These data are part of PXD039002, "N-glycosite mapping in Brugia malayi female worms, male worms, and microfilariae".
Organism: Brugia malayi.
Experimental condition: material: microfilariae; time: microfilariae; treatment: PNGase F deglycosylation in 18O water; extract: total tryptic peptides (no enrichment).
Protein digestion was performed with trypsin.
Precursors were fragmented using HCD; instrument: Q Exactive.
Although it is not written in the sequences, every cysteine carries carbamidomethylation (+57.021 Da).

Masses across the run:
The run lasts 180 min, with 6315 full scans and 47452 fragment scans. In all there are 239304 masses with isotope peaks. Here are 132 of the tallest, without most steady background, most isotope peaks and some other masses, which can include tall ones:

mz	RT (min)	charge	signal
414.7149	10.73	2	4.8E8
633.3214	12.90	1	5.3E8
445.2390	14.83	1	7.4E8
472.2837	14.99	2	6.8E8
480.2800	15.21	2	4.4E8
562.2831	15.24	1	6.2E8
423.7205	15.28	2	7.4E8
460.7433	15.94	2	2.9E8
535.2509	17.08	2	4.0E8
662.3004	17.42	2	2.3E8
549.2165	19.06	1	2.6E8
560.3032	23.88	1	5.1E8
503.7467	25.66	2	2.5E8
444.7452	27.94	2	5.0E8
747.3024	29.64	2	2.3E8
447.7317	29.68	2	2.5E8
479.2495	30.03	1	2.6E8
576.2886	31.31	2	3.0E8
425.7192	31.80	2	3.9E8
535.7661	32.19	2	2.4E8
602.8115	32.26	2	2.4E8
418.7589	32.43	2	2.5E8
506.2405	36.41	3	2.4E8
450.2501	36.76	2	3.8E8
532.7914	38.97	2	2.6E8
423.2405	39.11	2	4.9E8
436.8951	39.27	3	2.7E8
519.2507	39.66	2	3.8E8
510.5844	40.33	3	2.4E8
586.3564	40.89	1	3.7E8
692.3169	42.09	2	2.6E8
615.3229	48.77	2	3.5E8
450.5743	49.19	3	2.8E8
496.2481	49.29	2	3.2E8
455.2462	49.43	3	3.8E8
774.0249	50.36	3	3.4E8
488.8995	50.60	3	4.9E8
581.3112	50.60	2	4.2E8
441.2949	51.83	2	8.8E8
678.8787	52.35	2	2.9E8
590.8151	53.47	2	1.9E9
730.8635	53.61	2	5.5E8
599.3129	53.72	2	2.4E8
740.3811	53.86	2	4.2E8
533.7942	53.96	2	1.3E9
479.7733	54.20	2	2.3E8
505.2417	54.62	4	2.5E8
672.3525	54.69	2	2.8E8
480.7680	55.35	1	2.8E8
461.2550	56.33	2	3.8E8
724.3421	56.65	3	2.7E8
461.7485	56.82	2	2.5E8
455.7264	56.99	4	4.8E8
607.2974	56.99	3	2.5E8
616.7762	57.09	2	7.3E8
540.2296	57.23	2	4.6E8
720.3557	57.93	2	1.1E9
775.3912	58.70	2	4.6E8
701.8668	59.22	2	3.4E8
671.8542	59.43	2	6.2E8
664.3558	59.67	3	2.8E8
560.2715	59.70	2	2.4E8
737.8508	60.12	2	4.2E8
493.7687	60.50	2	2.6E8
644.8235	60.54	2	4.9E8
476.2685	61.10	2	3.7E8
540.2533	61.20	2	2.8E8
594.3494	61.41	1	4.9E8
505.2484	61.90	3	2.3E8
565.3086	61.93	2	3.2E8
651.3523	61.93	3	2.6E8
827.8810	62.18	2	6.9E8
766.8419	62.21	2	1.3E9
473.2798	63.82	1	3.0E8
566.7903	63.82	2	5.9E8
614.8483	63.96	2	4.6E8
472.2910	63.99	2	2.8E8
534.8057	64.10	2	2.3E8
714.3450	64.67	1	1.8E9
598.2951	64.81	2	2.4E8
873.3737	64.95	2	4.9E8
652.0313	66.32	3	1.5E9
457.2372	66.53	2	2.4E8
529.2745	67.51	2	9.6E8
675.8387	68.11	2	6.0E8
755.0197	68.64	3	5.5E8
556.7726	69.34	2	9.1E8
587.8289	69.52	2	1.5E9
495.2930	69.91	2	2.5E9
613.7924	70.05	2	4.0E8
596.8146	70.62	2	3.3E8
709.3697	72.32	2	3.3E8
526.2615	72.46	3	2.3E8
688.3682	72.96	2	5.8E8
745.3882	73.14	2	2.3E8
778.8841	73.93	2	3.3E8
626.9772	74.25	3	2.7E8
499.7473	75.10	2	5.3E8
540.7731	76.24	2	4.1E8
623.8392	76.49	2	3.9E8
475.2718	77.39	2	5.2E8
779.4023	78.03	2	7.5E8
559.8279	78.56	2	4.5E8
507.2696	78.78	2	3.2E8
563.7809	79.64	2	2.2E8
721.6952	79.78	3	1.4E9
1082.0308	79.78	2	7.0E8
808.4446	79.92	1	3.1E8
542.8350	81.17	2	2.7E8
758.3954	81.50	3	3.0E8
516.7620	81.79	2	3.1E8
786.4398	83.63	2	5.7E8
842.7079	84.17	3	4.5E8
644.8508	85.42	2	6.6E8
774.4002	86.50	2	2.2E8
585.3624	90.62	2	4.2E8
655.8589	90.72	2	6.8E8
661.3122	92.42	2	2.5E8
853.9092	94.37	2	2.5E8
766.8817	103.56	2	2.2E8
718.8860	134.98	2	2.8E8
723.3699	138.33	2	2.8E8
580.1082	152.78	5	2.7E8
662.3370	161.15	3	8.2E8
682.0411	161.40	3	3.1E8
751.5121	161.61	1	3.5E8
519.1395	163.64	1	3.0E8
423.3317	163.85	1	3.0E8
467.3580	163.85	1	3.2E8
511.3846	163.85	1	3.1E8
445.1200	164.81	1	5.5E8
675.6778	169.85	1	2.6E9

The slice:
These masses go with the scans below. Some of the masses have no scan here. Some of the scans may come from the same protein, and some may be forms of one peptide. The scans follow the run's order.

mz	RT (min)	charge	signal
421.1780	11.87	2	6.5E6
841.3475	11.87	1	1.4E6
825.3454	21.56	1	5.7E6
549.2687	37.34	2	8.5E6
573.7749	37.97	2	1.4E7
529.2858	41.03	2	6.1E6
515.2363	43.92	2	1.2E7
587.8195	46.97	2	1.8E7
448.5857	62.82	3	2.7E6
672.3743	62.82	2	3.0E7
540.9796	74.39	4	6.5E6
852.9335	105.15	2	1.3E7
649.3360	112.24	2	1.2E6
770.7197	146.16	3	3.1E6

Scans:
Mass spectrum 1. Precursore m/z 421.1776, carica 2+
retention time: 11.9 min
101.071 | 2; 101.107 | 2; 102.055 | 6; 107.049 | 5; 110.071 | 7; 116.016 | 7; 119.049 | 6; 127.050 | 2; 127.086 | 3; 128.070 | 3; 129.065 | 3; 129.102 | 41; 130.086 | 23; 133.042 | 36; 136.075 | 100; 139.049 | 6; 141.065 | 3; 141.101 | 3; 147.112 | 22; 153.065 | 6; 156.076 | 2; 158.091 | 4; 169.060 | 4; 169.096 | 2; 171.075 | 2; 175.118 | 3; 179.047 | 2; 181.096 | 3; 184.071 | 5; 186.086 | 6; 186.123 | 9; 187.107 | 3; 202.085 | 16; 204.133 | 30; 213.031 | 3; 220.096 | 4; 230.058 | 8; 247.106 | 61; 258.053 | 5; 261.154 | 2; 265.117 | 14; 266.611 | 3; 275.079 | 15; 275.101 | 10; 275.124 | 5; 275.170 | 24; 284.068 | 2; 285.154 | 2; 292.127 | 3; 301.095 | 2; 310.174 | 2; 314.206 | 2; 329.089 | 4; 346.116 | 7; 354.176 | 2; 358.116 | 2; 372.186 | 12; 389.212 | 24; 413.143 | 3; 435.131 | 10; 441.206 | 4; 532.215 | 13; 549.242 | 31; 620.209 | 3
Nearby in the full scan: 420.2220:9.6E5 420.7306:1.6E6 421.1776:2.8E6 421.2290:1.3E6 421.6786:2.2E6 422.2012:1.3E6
Peptide call: EYCNAGK
Chance of being right: 0.95
Peak annotations:
101.071 | 2 "AG-CO internal"; 101.107 | 2 "imm K"; 102.055 | 6 "a1"; 107.049 | 5 "n/a"; 110.071 | 7 "n/a"; 116.016 | 7 "n/a"; 119.049 | 6 "n/a"; 127.050 | 2 "n/a"; 127.086 | 3 "n/a"; 128.070 | 3 "n/a"; 129.065 | 3 "AG internal"; 129.102 | 41 "y1-H2O"; 130.086 | 23 "y1-NH3"; 133.042 | 36 "imm C(cam)"; 136.075 | 100 "imm Y"; 139.049 | 6 "n/a"; 141.065 | 3 "n/a"; 141.101 | 3 "n/a"; 147.112 | 22 "y1"; 153.065 | 6 "n/a"; 156.076 | 2 "n/a"; 158.091 | 4 "NA-CO internal"; 169.060 | 4 "n/a"; 169.096 | 2 "n/a"; 171.075 | 2 "n/a"; 175.118 | 3 "n/a"; 179.047 | 2 "n/a"; 181.096 | 3 "n/a"; 184.071 | 5 "n/a"; 186.086 | 6 "NA internal"; 186.123 | 9 "y2-H2O"; 187.107 | 3 "y2-NH3"; 202.085 | 16 "n/a"; 204.133 | 30 "y2"; 213.031 | 3 "n/a"; 220.096 | 4 "n/a"; 230.058 | 8 "n/a"; 247.106 | 61 "n/a"; 258.053 | 5 "n/a"; 261.154 | 2 "n/a"; 265.117 | 14 "a2"; 266.611 | 3 "y5-NH3++"; 275.079 | 15 "CN internal"; 275.101 | 10 "b2-H2O"; 275.124 | 5 "y5++"; 275.170 | 24 "y3"; 284.068 | 2 "n/a"; 285.154 | 2 "n/a"; 292.127 | 3 "n/a"; 301.095 | 2 "n/a"; 310.174 | 2 "n/a"; 314.206 | 2 "n/a"; 329.089 | 4 "n/a"; 346.116 | 7 "CNA internal"; 354.176 | 2 "n/a"; 358.116 | 2 "n/a"; 372.186 | 12 "y4-NH3"; 389.212 | 24 "y4"; 413.143 | 3 "n/a"; 435.131 | 10 "b3-H2O"; 441.206 | 4 "n/a"; 532.215 | 13 "y5-NH3"; 549.242 | 31 "y5"; 620.209 | 3 "b5-H2O"

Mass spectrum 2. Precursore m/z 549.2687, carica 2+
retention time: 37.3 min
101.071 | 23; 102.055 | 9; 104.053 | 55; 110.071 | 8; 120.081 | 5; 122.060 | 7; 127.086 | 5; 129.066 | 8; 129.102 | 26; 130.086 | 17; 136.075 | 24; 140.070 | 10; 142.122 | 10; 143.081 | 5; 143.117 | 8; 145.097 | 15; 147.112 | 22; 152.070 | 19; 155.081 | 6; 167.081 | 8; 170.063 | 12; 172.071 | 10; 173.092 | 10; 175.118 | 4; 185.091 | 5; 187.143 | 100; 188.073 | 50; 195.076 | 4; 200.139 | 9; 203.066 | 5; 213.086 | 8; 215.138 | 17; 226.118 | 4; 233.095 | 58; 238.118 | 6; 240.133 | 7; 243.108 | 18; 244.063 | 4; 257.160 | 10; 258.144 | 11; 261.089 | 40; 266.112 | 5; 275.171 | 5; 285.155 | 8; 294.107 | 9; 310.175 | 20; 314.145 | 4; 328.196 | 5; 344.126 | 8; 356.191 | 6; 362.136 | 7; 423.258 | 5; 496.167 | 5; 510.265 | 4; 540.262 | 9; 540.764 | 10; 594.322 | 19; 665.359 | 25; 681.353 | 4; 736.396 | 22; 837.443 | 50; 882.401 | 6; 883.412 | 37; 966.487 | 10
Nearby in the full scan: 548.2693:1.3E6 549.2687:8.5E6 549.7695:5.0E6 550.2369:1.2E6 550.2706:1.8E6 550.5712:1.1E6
Peptide call: METAAGNLYK
Chance of being right: 0.99
Peak annotations:
101.071 | 23 "AG-CO internal"; 102.055 | 9 "imm E"; 104.053 | 55 "imm M"; 110.071 | 8 "n/a"; 120.081 | 5 "n/a"; 122.060 | 7 "n/a"; 127.086 | 5 "n/a"; 129.066 | 8 "AG internal"; 129.102 | 26 "y1-H2O"; 130.086 | 17 "y1-NH3"; 136.075 | 24 "imm Y"; 140.070 | 10 "n/a"; 142.122 | 10 "n/a"; 143.081 | 5 "AA internal"; 143.117 | 8 "n/a"; 145.097 | 15 "TA-CO internal"; 147.112 | 22 "y1"; 152.070 | 19 "n/a"; 155.081 | 6 "TA-H2O internal"; 167.081 | 8 "n/a"; 170.063 | 12 "n/a"; 172.071 | 10 "GN internal"; 173.092 | 10 "TA internal"; 175.118 | 4 "n/a"; 185.091 | 5 "n/a"; 187.143 | 100 "n/a"; 188.073 | 50 "n/a"; 195.076 | 4 "n/a"; 200.139 | 9 "n/a"; 203.066 | 5 "n/a"; 213.086 | 8 "n/a"; 215.138 | 17 "n/a"; 226.118 | 4 "n/a"; 233.095 | 58 "a2"; 238.118 | 6 "n/a"; 240.133 | 7 "n/a"; 243.108 | 18 "AGN internal"; 244.063 | 4 "n/a"; 257.160 | 10 "n/a"; 258.144 | 11 "n/a"; 261.089 | 40 "b2"; 266.112 | 5 "n/a"; 275.171 | 5 "n/a"; 285.155 | 8 "GNL internal"; 294.107 | 9 "n/a"; 310.175 | 20 "y2"; 314.145 | 4 "AAGN internal"; 328.196 | 5 "n/a"; 344.126 | 8 "b3-H2O"; 356.191 | 6 "AGNL internal"; 362.136 | 7 "b3"; 423.258 | 5 "y3"; 496.167 | 5 "n/a"; 510.265 | 4 "n/a"; 540.262 | 9 "precursor-H2O++"; 540.764 | 10 "precursor-H2O++ isotope"; 594.322 | 19 "y5"; 665.359 | 25 "y6"; 681.353 | 4 "n/a"; 736.396 | 22 "y7"; 837.443 | 50 "y8"; 882.401 | 6 "n/a"; 883.412 | 37 "n/a"; 966.487 | 10 "y9"

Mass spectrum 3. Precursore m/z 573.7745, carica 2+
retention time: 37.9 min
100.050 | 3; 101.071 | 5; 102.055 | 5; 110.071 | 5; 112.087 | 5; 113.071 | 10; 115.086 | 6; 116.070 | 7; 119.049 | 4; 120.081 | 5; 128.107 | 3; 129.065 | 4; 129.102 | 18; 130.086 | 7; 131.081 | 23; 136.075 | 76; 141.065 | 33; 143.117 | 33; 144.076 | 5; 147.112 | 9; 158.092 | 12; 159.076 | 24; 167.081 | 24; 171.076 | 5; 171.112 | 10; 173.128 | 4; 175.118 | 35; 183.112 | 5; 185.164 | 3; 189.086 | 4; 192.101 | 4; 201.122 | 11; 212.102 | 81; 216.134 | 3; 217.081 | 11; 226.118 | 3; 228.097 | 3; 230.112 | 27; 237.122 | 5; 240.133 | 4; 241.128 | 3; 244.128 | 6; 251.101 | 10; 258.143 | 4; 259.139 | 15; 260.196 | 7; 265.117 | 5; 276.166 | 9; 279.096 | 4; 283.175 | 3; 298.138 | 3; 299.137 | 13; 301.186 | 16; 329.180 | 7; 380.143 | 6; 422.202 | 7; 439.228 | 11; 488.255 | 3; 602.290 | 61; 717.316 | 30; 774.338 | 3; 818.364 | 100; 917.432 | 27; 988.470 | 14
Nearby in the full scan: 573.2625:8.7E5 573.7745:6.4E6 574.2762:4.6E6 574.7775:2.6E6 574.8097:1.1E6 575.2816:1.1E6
Peptide call: ASAVTDYYTR
Chance of being right: 0.99
Peak annotations:
100.050 | 3 "n/a"; 101.071 | 5 "n/a"; 102.055 | 5 "n/a"; 110.071 | 5 "n/a"; 112.087 | 5 "imm R-NH3"; 113.071 | 10 "n/a"; 115.086 | 6 "n/a"; 116.070 | 7 "n/a"; 119.049 | 4 "n/a"; 120.081 | 5 "n/a"; 128.107 | 3 "n/a"; 129.065 | 4 "n/a"; 129.102 | 18 "n/a"; 130.086 | 7 "n/a"; 131.081 | 23 "a2"; 136.075 | 76 "imm Y"; 141.065 | 33 "b2-H2O"; 143.117 | 33 "AV-CO internal"; 144.076 | 5 "n/a"; 147.112 | 9 "n/a"; 158.092 | 12 "y1-NH3"; 159.076 | 24 "b2"; 167.081 | 24 "n/a"; 171.076 | 5 "n/a"; 171.112 | 10 "AV internal"; 173.128 | 4 "VT-CO internal"; 175.118 | 35 "y1"; 183.112 | 5 "VT-H2O internal"; 185.164 | 3 "n/a"; 189.086 | 4 "TD-CO internal"; 192.101 | 4 "n/a"; 201.122 | 11 "VT internal"; 212.102 | 81 "b3-H2O"; 216.134 | 3 "n/a"; 217.081 | 11 "TD internal"; 226.118 | 3 "n/a"; 228.097 | 3 "n/a"; 230.112 | 27 "b3"; 237.122 | 5 "YT-CO internal"; 240.133 | 4 "SAV-H2O internal"; 241.128 | 3 "n/a"; 244.128 | 6 "n/a"; 251.101 | 10 "DY-CO internal"; 258.143 | 4 "SAV internal"; 259.139 | 15 "y2-NH3"; 260.196 | 7 "n/a"; 265.117 | 5 "YT internal"; 276.166 | 9 "y2"; 279.096 | 4 "DY internal"; 283.175 | 3 "n/a"; 298.138 | 3 "n/a"; 299.137 | 13 "n/a"; 301.186 | 16 "a4"; 329.180 | 7 "b4"; 380.143 | 6 "TDY internal"; 422.202 | 7 "y3-NH3"; 439.228 | 11 "y3"; 488.255 | 3 "n/a"; 602.290 | 61 "y4"; 717.316 | 30 "y5"; 774.338 | 3 "n/a"; 818.364 | 100 "y6"; 917.432 | 27 "y7"; 988.470 | 14 "y8"

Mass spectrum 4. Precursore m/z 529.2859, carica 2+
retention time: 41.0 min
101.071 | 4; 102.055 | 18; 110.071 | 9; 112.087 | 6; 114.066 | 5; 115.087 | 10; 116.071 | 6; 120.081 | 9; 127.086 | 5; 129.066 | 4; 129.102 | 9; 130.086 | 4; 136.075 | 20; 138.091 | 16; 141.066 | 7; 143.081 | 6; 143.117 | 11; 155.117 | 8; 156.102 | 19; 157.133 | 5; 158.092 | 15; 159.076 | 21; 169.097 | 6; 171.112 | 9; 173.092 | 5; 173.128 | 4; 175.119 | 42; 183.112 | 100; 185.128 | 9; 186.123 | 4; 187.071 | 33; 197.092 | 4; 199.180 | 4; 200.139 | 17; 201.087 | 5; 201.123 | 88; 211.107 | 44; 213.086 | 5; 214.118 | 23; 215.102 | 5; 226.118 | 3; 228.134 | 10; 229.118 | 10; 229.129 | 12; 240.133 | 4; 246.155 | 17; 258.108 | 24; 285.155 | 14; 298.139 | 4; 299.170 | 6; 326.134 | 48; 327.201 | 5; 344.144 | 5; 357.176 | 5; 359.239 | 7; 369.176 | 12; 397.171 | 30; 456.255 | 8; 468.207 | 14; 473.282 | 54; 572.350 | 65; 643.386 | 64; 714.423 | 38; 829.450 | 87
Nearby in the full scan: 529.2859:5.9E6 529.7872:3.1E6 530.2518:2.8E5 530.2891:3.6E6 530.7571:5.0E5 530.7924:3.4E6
Peptide call: EVDAAVNIAR
Chance of being right: 0.99
Peak annotations:
101.071 | 4 "n/a"; 102.055 | 18 "a1"; 110.071 | 9 "n/a"; 112.087 | 6 "imm R-NH3"; 114.066 | 5 "n/a"; 115.087 | 10 "AA-CO internal"; 116.071 | 6 "n/a"; 120.081 | 9 "n/a"; 127.086 | 5 "n/a"; 129.066 | 4 "n/a"; 129.102 | 9 "n/a"; 130.086 | 4 "n/a"; 136.075 | 20 "n/a"; 138.091 | 16 "n/a"; 141.066 | 7 "n/a"; 143.081 | 6 "AA internal"; 143.117 | 11 "AV-CO internal"; 155.117 | 8 "n/a"; 156.102 | 19 "n/a"; 157.133 | 5 "IA-CO internal"; 158.092 | 15 "y1-NH3"; 159.076 | 21 "DA-CO internal"; 169.097 | 6 "n/a"; 171.112 | 9 "AV internal"; 173.092 | 5 "n/a"; 173.128 | 4 "n/a"; 175.119 | 42 "y1"; 183.112 | 100 "n/a"; 185.128 | 9 "IA internal"; 186.123 | 4 "VN-CO internal"; 187.071 | 33 "DA internal"; 197.092 | 4 "n/a"; 199.180 | 4 "n/a"; 200.139 | 17 "NI-CO internal"; 201.087 | 5 "n/a"; 201.123 | 88 "a2"; 211.107 | 44 "b2-H2O"; 213.086 | 5 "n/a"; 214.118 | 23 "VN internal"; 215.102 | 5 "VD internal"; 226.118 | 3 "n/a"; 228.134 | 10 "NI internal"; 229.118 | 10 "b2"; 229.129 | 12 "y2-NH3"; 240.133 | 4 "n/a"; 246.155 | 17 "y2"; 258.108 | 24 "DAA internal"; 285.155 | 14 "AVN internal"; 298.139 | 4 "n/a"; 299.170 | 6 "NIA internal"; 326.134 | 48 "b3-H2O"; 327.201 | 5 "VNI internal"; 344.144 | 5 "b3"; 357.176 | 5 "VDAA internal"; 359.239 | 7 "y3"; 369.176 | 12 "n/a"; 397.171 | 30 "b4-H2O"; 456.255 | 8 "y4-NH3"; 468.207 | 14 "b5-H2O"; 473.282 | 54 "y4"; 572.350 | 65 "y5"; 643.386 | 64 "y6"; 714.423 | 38 "y7"; 829.450 | 87 "y8"

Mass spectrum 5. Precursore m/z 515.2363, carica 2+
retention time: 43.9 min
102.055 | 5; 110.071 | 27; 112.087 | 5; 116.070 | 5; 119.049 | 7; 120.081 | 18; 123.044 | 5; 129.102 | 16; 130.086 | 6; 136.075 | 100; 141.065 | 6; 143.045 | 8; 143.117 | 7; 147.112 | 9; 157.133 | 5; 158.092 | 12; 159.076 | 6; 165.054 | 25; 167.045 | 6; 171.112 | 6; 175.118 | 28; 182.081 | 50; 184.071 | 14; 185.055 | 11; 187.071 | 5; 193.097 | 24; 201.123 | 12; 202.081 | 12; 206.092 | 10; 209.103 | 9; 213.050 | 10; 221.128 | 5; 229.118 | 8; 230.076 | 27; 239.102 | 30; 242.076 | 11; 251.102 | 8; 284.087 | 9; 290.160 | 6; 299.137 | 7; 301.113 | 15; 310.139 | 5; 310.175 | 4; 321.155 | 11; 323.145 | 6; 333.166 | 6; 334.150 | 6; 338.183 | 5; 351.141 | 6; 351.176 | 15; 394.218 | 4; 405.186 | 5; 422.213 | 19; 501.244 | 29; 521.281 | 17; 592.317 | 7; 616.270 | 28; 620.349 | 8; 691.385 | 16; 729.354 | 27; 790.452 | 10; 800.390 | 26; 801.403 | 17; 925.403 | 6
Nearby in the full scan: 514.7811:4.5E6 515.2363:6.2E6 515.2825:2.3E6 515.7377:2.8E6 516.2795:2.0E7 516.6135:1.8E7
Peptide call: NDALDYYR
Chance of being right: 0.99
Peak annotations:
102.055 | 5 "n/a"; 110.071 | 27 "n/a"; 112.087 | 5 "imm R-NH3"; 116.070 | 5 "n/a"; 119.049 | 7 "n/a"; 120.081 | 18 "n/a"; 123.044 | 5 "n/a"; 129.102 | 16 "n/a"; 130.086 | 6 "n/a"; 136.075 | 100 "imm Y"; 141.065 | 6 "n/a"; 143.045 | 8 "n/a"; 143.117 | 7 "n/a"; 147.112 | 9 "n/a"; 157.133 | 5 "n/a"; 158.092 | 12 "y1-NH3"; 159.076 | 6 "n/a"; 165.054 | 25 "n/a"; 167.045 | 6 "n/a"; 171.112 | 6 "n/a"; 175.118 | 28 "y1"; 182.081 | 50 "n/a"; 184.071 | 14 "n/a"; 185.055 | 11 "n/a"; 187.071 | 5 "n/a"; 193.097 | 24 "n/a"; 201.123 | 12 "n/a"; 202.081 | 12 "a2"; 206.092 | 10 "n/a"; 209.103 | 9 "n/a"; 213.050 | 10 "b2-NH3"; 221.128 | 5 "n/a"; 229.118 | 8 "n/a"; 230.076 | 27 "b2"; 239.102 | 30 "n/a"; 242.076 | 11 "n/a"; 251.102 | 8 "n/a"; 284.087 | 9 "b3-NH3"; 290.160 | 6 "n/a"; 299.137 | 7 "n/a"; 301.113 | 15 "b3"; 310.139 | 5 "n/a"; 310.175 | 4 "n/a"; 321.155 | 11 "y2-NH3"; 323.145 | 6 "n/a"; 333.166 | 6 "n/a"; 334.150 | 6 "n/a"; 338.183 | 5 "y2"; 351.141 | 6 "n/a"; 351.176 | 15 "n/a"; 394.218 | 4 "n/a"; 405.186 | 5 "n/a"; 422.213 | 19 "n/a"; 501.244 | 29 "y3"; 521.281 | 17 "n/a"; 592.317 | 7 "n/a"; 616.270 | 28 "y4"; 620.349 | 8 "n/a"; 691.385 | 16 "n/a"; 729.354 | 27 "y5"; 790.452 | 10 "n/a"; 800.390 | 26 "y6"; 801.403 | 17 "n/a"; 925.403 | 6 "n/a"

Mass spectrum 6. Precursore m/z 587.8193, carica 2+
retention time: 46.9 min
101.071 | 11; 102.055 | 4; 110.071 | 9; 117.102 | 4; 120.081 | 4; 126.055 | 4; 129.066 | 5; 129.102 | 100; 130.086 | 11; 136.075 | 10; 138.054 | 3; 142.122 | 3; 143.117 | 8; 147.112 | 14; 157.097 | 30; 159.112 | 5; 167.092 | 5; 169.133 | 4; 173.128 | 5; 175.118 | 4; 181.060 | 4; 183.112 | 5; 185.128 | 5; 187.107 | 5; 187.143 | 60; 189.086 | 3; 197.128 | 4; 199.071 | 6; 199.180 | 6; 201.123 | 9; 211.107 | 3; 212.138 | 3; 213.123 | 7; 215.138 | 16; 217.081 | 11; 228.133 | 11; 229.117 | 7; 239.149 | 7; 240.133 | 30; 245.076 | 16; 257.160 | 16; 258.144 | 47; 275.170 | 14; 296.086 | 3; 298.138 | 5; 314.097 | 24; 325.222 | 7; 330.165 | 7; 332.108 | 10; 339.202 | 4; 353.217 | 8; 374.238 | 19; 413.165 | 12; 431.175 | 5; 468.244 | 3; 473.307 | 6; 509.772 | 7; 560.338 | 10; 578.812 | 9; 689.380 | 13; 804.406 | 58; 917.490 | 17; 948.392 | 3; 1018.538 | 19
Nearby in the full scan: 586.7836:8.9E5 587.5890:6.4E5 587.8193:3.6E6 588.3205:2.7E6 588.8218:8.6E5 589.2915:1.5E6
Peptide call: GVTLDESVVQK
Chance of being right: 0.99
Peak annotations:
101.071 | 11 "imm Q"; 102.055 | 4 "imm E"; 110.071 | 9 "n/a"; 117.102 | 4 "n/a"; 120.081 | 4 "n/a"; 126.055 | 4 "n/a"; 129.066 | 5 "n/a"; 129.102 | 100 "a2"; 130.086 | 11 "y1-NH3"; 136.075 | 10 "n/a"; 138.054 | 3 "n/a"; 142.122 | 3 "n/a"; 143.117 | 8 "n/a"; 147.112 | 14 "y1"; 157.097 | 30 "b2"; 159.112 | 5 "SV-CO internal"; 167.092 | 5 "n/a"; 169.133 | 4 "n/a"; 173.128 | 5 "VT-CO internal"; 175.118 | 4 "n/a"; 181.060 | 4 "n/a"; 183.112 | 5 "VT-H2O internal"; 185.128 | 5 "n/a"; 187.107 | 5 "SV internal"; 187.143 | 60 "TL-CO internal"; 189.086 | 3 "ES-CO internal"; 197.128 | 4 "TL-H2O internal"; 199.071 | 6 "ES-H2O internal"; 199.180 | 6 "n/a"; 201.123 | 9 "VT internal"; 211.107 | 3 "n/a"; 212.138 | 3 "n/a"; 213.123 | 7 "n/a"; 215.138 | 16 "TL internal"; 217.081 | 11 "ES internal"; 228.133 | 11 "VQ internal"; 229.117 | 7 "LD internal"; 239.149 | 7 "n/a"; 240.133 | 30 "b3-H2O"; 245.076 | 16 "DE internal"; 257.160 | 16 "y2-H2O"; 258.144 | 47 "b3"; 275.170 | 14 "y2"; 296.086 | 3 "n/a"; 298.138 | 5 "n/a"; 314.097 | 24 "DES-H2O internal"; 325.222 | 7 "n/a"; 330.165 | 7 "TLD internal"; 332.108 | 10 "DES internal"; 339.202 | 4 "n/a"; 353.217 | 8 "b4-H2O"; 374.238 | 19 "y3"; 413.165 | 12 "n/a"; 431.175 | 5 "DESV internal"; 468.244 | 3 "b5-H2O"; 473.307 | 6 "y4"; 509.772 | 7 "y9++"; 560.338 | 10 "y5"; 578.812 | 9 "precursor-H2O++"; 689.380 | 13 "y6"; 804.406 | 58 "y7"; 917.490 | 17 "y8"; 948.392 | 3 "n/a"; 1018.538 | 19 "y9"

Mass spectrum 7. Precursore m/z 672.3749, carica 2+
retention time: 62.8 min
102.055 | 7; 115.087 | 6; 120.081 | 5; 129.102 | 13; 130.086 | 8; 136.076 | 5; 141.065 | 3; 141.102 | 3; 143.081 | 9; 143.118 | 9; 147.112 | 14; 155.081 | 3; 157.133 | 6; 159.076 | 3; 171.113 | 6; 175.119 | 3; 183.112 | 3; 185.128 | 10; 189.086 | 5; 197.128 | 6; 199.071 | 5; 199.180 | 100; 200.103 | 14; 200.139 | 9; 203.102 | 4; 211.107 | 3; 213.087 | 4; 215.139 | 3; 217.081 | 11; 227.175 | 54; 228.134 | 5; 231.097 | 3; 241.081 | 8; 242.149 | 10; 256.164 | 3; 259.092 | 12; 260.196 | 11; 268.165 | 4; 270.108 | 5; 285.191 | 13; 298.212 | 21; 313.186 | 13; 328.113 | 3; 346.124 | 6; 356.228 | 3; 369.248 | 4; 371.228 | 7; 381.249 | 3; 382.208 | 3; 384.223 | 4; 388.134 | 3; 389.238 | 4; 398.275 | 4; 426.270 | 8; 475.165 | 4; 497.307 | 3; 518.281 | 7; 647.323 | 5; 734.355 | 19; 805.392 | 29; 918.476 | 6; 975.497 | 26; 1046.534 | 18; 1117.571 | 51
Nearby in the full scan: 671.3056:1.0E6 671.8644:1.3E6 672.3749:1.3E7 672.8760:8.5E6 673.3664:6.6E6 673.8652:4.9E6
Peptide call: IIAAGLASEEELK
Chance of being right: 0.99
Peak annotations:
102.055 | 7 "imm E"; 115.087 | 6 "AA-CO internal"; 120.081 | 5 "n/a"; 129.102 | 13 "y1-H2O"; 130.086 | 8 "y1-NH3"; 136.076 | 5 "n/a"; 141.065 | 3 "AS-H2O internal"; 141.102 | 3 "n/a"; 143.081 | 9 "AA internal"; 143.118 | 9 "GL-CO internal"; 147.112 | 14 "y1"; 155.081 | 3 "n/a"; 157.133 | 6 "IA-CO internal"; 159.076 | 3 "AS internal"; 171.113 | 6 "GL internal"; 175.119 | 3 "n/a"; 183.112 | 3 "n/a"; 185.128 | 10 "IA internal"; 189.086 | 5 "SE-CO internal"; 197.128 | 6 "n/a"; 199.071 | 5 "SE-H2O internal"; 199.180 | 100 "a2"; 200.103 | 14 "AAG internal"; 200.139 | 9 "n/a"; 203.102 | 4 "n/a"; 211.107 | 3 "n/a"; 213.087 | 4 "n/a"; 215.139 | 3 "n/a"; 217.081 | 11 "SE internal"; 227.175 | 54 "b2"; 228.134 | 5 "n/a"; 231.097 | 3 "EE-CO internal"; 241.081 | 8 "EE-H2O internal"; 242.149 | 10 "AGL internal"; 256.164 | 3 "IAA internal"; 259.092 | 12 "EE internal"; 260.196 | 11 "y2"; 268.165 | 4 "n/a"; 270.108 | 5 "n/a"; 285.191 | 13 "n/a"; 298.212 | 21 "b3"; 313.186 | 13 "IAAG internal"; 328.113 | 3 "SEE-H2O internal"; 346.124 | 6 "SEE internal"; 356.228 | 3 "n/a"; 369.248 | 4 "b4"; 371.228 | 7 "y3-H2O"; 381.249 | 3 "n/a"; 382.208 | 3 "n/a"; 384.223 | 4 "n/a"; 388.134 | 3 "EEE internal"; 389.238 | 4 "y3"; 398.275 | 4 "a5"; 426.270 | 8 "b5"; 475.165 | 4 "SEEE internal"; 497.307 | 3 "n/a"; 518.281 | 7 "y4"; 647.323 | 5 "y5"; 734.355 | 19 "y6"; 805.392 | 29 "y7"; 918.476 | 6 "y8"; 975.497 | 26 "y9"; 1046.534 | 18 "y10"; 1117.571 | 51 "y11"

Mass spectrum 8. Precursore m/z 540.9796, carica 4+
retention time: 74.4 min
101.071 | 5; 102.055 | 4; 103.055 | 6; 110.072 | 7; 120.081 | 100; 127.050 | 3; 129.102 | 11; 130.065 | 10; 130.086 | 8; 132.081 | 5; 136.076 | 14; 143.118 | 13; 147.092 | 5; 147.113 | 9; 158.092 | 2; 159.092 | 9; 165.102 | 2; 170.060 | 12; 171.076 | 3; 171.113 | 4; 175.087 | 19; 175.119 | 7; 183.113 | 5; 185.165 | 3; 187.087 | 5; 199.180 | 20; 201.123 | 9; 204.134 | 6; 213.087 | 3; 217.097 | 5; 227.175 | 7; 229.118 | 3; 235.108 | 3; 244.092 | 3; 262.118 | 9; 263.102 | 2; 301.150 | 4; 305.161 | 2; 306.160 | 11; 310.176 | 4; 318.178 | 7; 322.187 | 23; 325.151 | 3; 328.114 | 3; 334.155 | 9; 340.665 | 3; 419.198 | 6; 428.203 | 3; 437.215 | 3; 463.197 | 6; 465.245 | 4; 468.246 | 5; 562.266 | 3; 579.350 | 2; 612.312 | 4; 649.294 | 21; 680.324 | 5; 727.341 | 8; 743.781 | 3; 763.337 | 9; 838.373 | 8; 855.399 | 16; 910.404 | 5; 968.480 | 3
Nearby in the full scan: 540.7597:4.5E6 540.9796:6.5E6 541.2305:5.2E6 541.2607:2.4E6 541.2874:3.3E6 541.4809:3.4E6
Peptide call: unidentified
Several fragments fit a peptide of similar m/z: LLQDFFNGK (2+), giving y1 147.113, y2 204.134, b2 227.175, y3 318.178, y4 465.245, y5 612.312, y6 727.341, y7 855.399, y8 968.480

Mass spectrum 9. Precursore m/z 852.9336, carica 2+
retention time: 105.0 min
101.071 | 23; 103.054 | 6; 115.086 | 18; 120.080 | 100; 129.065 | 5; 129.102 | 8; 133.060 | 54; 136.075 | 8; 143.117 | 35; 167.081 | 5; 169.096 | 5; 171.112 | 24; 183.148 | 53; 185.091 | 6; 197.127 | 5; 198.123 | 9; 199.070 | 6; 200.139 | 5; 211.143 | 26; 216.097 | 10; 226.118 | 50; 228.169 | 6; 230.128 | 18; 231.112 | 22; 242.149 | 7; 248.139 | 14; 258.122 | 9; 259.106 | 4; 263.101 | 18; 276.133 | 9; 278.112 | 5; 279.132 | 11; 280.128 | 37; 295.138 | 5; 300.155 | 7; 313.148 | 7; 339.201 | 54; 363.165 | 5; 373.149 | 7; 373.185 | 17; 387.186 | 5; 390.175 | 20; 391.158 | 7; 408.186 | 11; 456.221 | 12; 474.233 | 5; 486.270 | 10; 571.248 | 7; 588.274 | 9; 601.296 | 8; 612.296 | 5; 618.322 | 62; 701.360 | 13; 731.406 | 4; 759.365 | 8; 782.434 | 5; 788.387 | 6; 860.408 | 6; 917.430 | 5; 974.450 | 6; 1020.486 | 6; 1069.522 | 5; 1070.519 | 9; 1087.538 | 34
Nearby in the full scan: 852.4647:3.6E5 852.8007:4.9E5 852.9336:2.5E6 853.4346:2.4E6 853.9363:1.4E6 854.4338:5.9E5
Peptide call: none found

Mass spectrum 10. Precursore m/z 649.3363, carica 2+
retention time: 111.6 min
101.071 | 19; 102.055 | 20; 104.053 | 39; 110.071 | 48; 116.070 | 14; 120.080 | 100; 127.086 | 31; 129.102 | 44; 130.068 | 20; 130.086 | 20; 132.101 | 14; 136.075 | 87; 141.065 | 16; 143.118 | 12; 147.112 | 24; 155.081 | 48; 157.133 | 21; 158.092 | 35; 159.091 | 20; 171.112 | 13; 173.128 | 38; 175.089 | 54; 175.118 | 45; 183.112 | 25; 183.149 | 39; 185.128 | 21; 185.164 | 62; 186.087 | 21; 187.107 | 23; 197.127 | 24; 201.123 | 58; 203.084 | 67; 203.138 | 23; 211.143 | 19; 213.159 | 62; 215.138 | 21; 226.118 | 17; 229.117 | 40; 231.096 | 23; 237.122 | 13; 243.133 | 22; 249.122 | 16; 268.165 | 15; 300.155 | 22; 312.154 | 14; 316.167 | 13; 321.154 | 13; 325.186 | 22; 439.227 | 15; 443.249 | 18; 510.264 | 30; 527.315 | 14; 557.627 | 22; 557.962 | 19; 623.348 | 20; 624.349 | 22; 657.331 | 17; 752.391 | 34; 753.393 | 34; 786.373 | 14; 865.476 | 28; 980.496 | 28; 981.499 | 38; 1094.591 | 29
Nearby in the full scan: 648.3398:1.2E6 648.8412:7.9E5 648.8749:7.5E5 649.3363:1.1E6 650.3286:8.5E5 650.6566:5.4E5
Peptide call: GPLMLEFATYR
Chance of being right: 0.95
Peak annotations:
101.071 | 19 "n/a"; 102.055 | 20 "imm E"; 104.053 | 39 "imm M"; 110.071 | 48 "n/a"; 116.070 | 14 "n/a"; 120.080 | 100 "imm F"; 127.086 | 31 "a2"; 129.102 | 44 "n/a"; 130.068 | 20 "n/a"; 130.086 | 20 "n/a"; 132.101 | 14 "n/a"; 136.075 | 87 "imm Y"; 141.065 | 16 "n/a"; 143.118 | 12 "n/a"; 147.112 | 24 "n/a"; 155.081 | 48 "b2"; 157.133 | 21 "n/a"; 158.092 | 35 "y1-NH3"; 159.091 | 20 "n/a"; 171.112 | 13 "n/a"; 173.128 | 38 "n/a"; 175.089 | 54 "n/a"; 175.118 | 45 "y1"; 183.112 | 25 "n/a"; 183.149 | 39 "n/a"; 185.128 | 21 "n/a"; 185.164 | 62 "n/a"; 186.087 | 21 "n/a"; 187.107 | 23 "n/a"; 197.127 | 24 "n/a"; 201.123 | 58 "n/a"; 203.084 | 67 "n/a"; 203.138 | 23 "n/a"; 211.143 | 19 "n/a"; 213.159 | 62 "n/a"; 215.138 | 21 "n/a"; 226.118 | 17 "n/a"; 229.117 | 40 "n/a"; 231.096 | 23 "n/a"; 237.122 | 13 "n/a"; 243.133 | 22 "n/a"; 249.122 | 16 "n/a"; 268.165 | 15 "b3"; 300.155 | 22 "n/a"; 312.154 | 14 "n/a"; 316.167 | 13 "n/a"; 321.154 | 13 "y2-NH3"; 325.186 | 22 "n/a"; 439.227 | 15 "y3"; 443.249 | 18 "n/a"; 510.264 | 30 "y4"; 527.315 | 14 "n/a"; 557.627 | 22 "n/a"; 557.962 | 19 "n/a"; 623.348 | 20 "n/a"; 624.349 | 22 "n/a"; 657.331 | 17 "y5"; 752.391 | 34 "n/a"; 753.393 | 34 "n/a"; 786.373 | 14 "y6"; 865.476 | 28 "n/a"; 980.496 | 28 "n/a"; 981.499 | 38 "n/a"; 1094.591 | 29 "n/a"

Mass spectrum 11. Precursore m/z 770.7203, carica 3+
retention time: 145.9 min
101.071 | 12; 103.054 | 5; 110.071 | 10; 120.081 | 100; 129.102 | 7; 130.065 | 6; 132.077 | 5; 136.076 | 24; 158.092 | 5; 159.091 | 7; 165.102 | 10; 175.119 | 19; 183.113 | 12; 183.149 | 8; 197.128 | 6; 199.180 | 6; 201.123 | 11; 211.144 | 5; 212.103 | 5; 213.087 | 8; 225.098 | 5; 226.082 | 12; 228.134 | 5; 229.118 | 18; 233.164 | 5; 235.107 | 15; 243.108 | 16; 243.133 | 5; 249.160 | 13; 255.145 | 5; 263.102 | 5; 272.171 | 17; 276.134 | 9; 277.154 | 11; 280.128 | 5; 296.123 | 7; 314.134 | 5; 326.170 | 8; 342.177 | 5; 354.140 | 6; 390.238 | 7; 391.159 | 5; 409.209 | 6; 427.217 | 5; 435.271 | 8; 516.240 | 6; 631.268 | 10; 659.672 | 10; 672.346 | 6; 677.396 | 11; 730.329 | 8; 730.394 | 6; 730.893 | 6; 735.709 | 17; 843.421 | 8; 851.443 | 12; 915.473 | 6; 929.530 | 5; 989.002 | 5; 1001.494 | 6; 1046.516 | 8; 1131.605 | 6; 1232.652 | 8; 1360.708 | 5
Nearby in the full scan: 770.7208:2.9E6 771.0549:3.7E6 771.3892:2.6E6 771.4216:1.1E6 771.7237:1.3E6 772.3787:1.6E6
Peptide call: unassigned

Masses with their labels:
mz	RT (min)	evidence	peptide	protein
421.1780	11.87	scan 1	EYCNAGK	bma-pdha-1.2
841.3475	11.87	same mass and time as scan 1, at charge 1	EYCNAGK	bma-pdha-1.2
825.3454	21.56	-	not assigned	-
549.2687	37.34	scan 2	METAAGNLYK	bma-pdha-1.2
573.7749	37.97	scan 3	ASAVTDYYTR	bma-pdha-1.2
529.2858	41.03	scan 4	EVDAAVNIAR	bma-pdha-1.2
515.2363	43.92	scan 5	NDALDYYR	bma-pdha-1.2
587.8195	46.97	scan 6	GVTLDESVVQK	bma-pdha-1.2
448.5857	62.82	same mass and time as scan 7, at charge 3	IIAAGLASEEELK	bma-pdha-1.2
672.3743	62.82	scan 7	IIAAGLASEEELK	bma-pdha-1.2
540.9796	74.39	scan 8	not assigned	-
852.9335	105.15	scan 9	not assigned	-
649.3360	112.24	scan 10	GPLMLEFATYR	bma-pdha-1.2
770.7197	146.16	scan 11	not assigned	-

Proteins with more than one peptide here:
- Scans 1, 2, 3, 4, 5, 6, 7 and 10: 8 peptides of Pyruvate dehydrogenase E1 component subunit alpha (bma-pdha-1.2, A0A0I9N8T4). These scans cover residues 58-65, 73-82, 235-244, 270-287, 323-335, 344-353 and 378-388 of its 403 residues.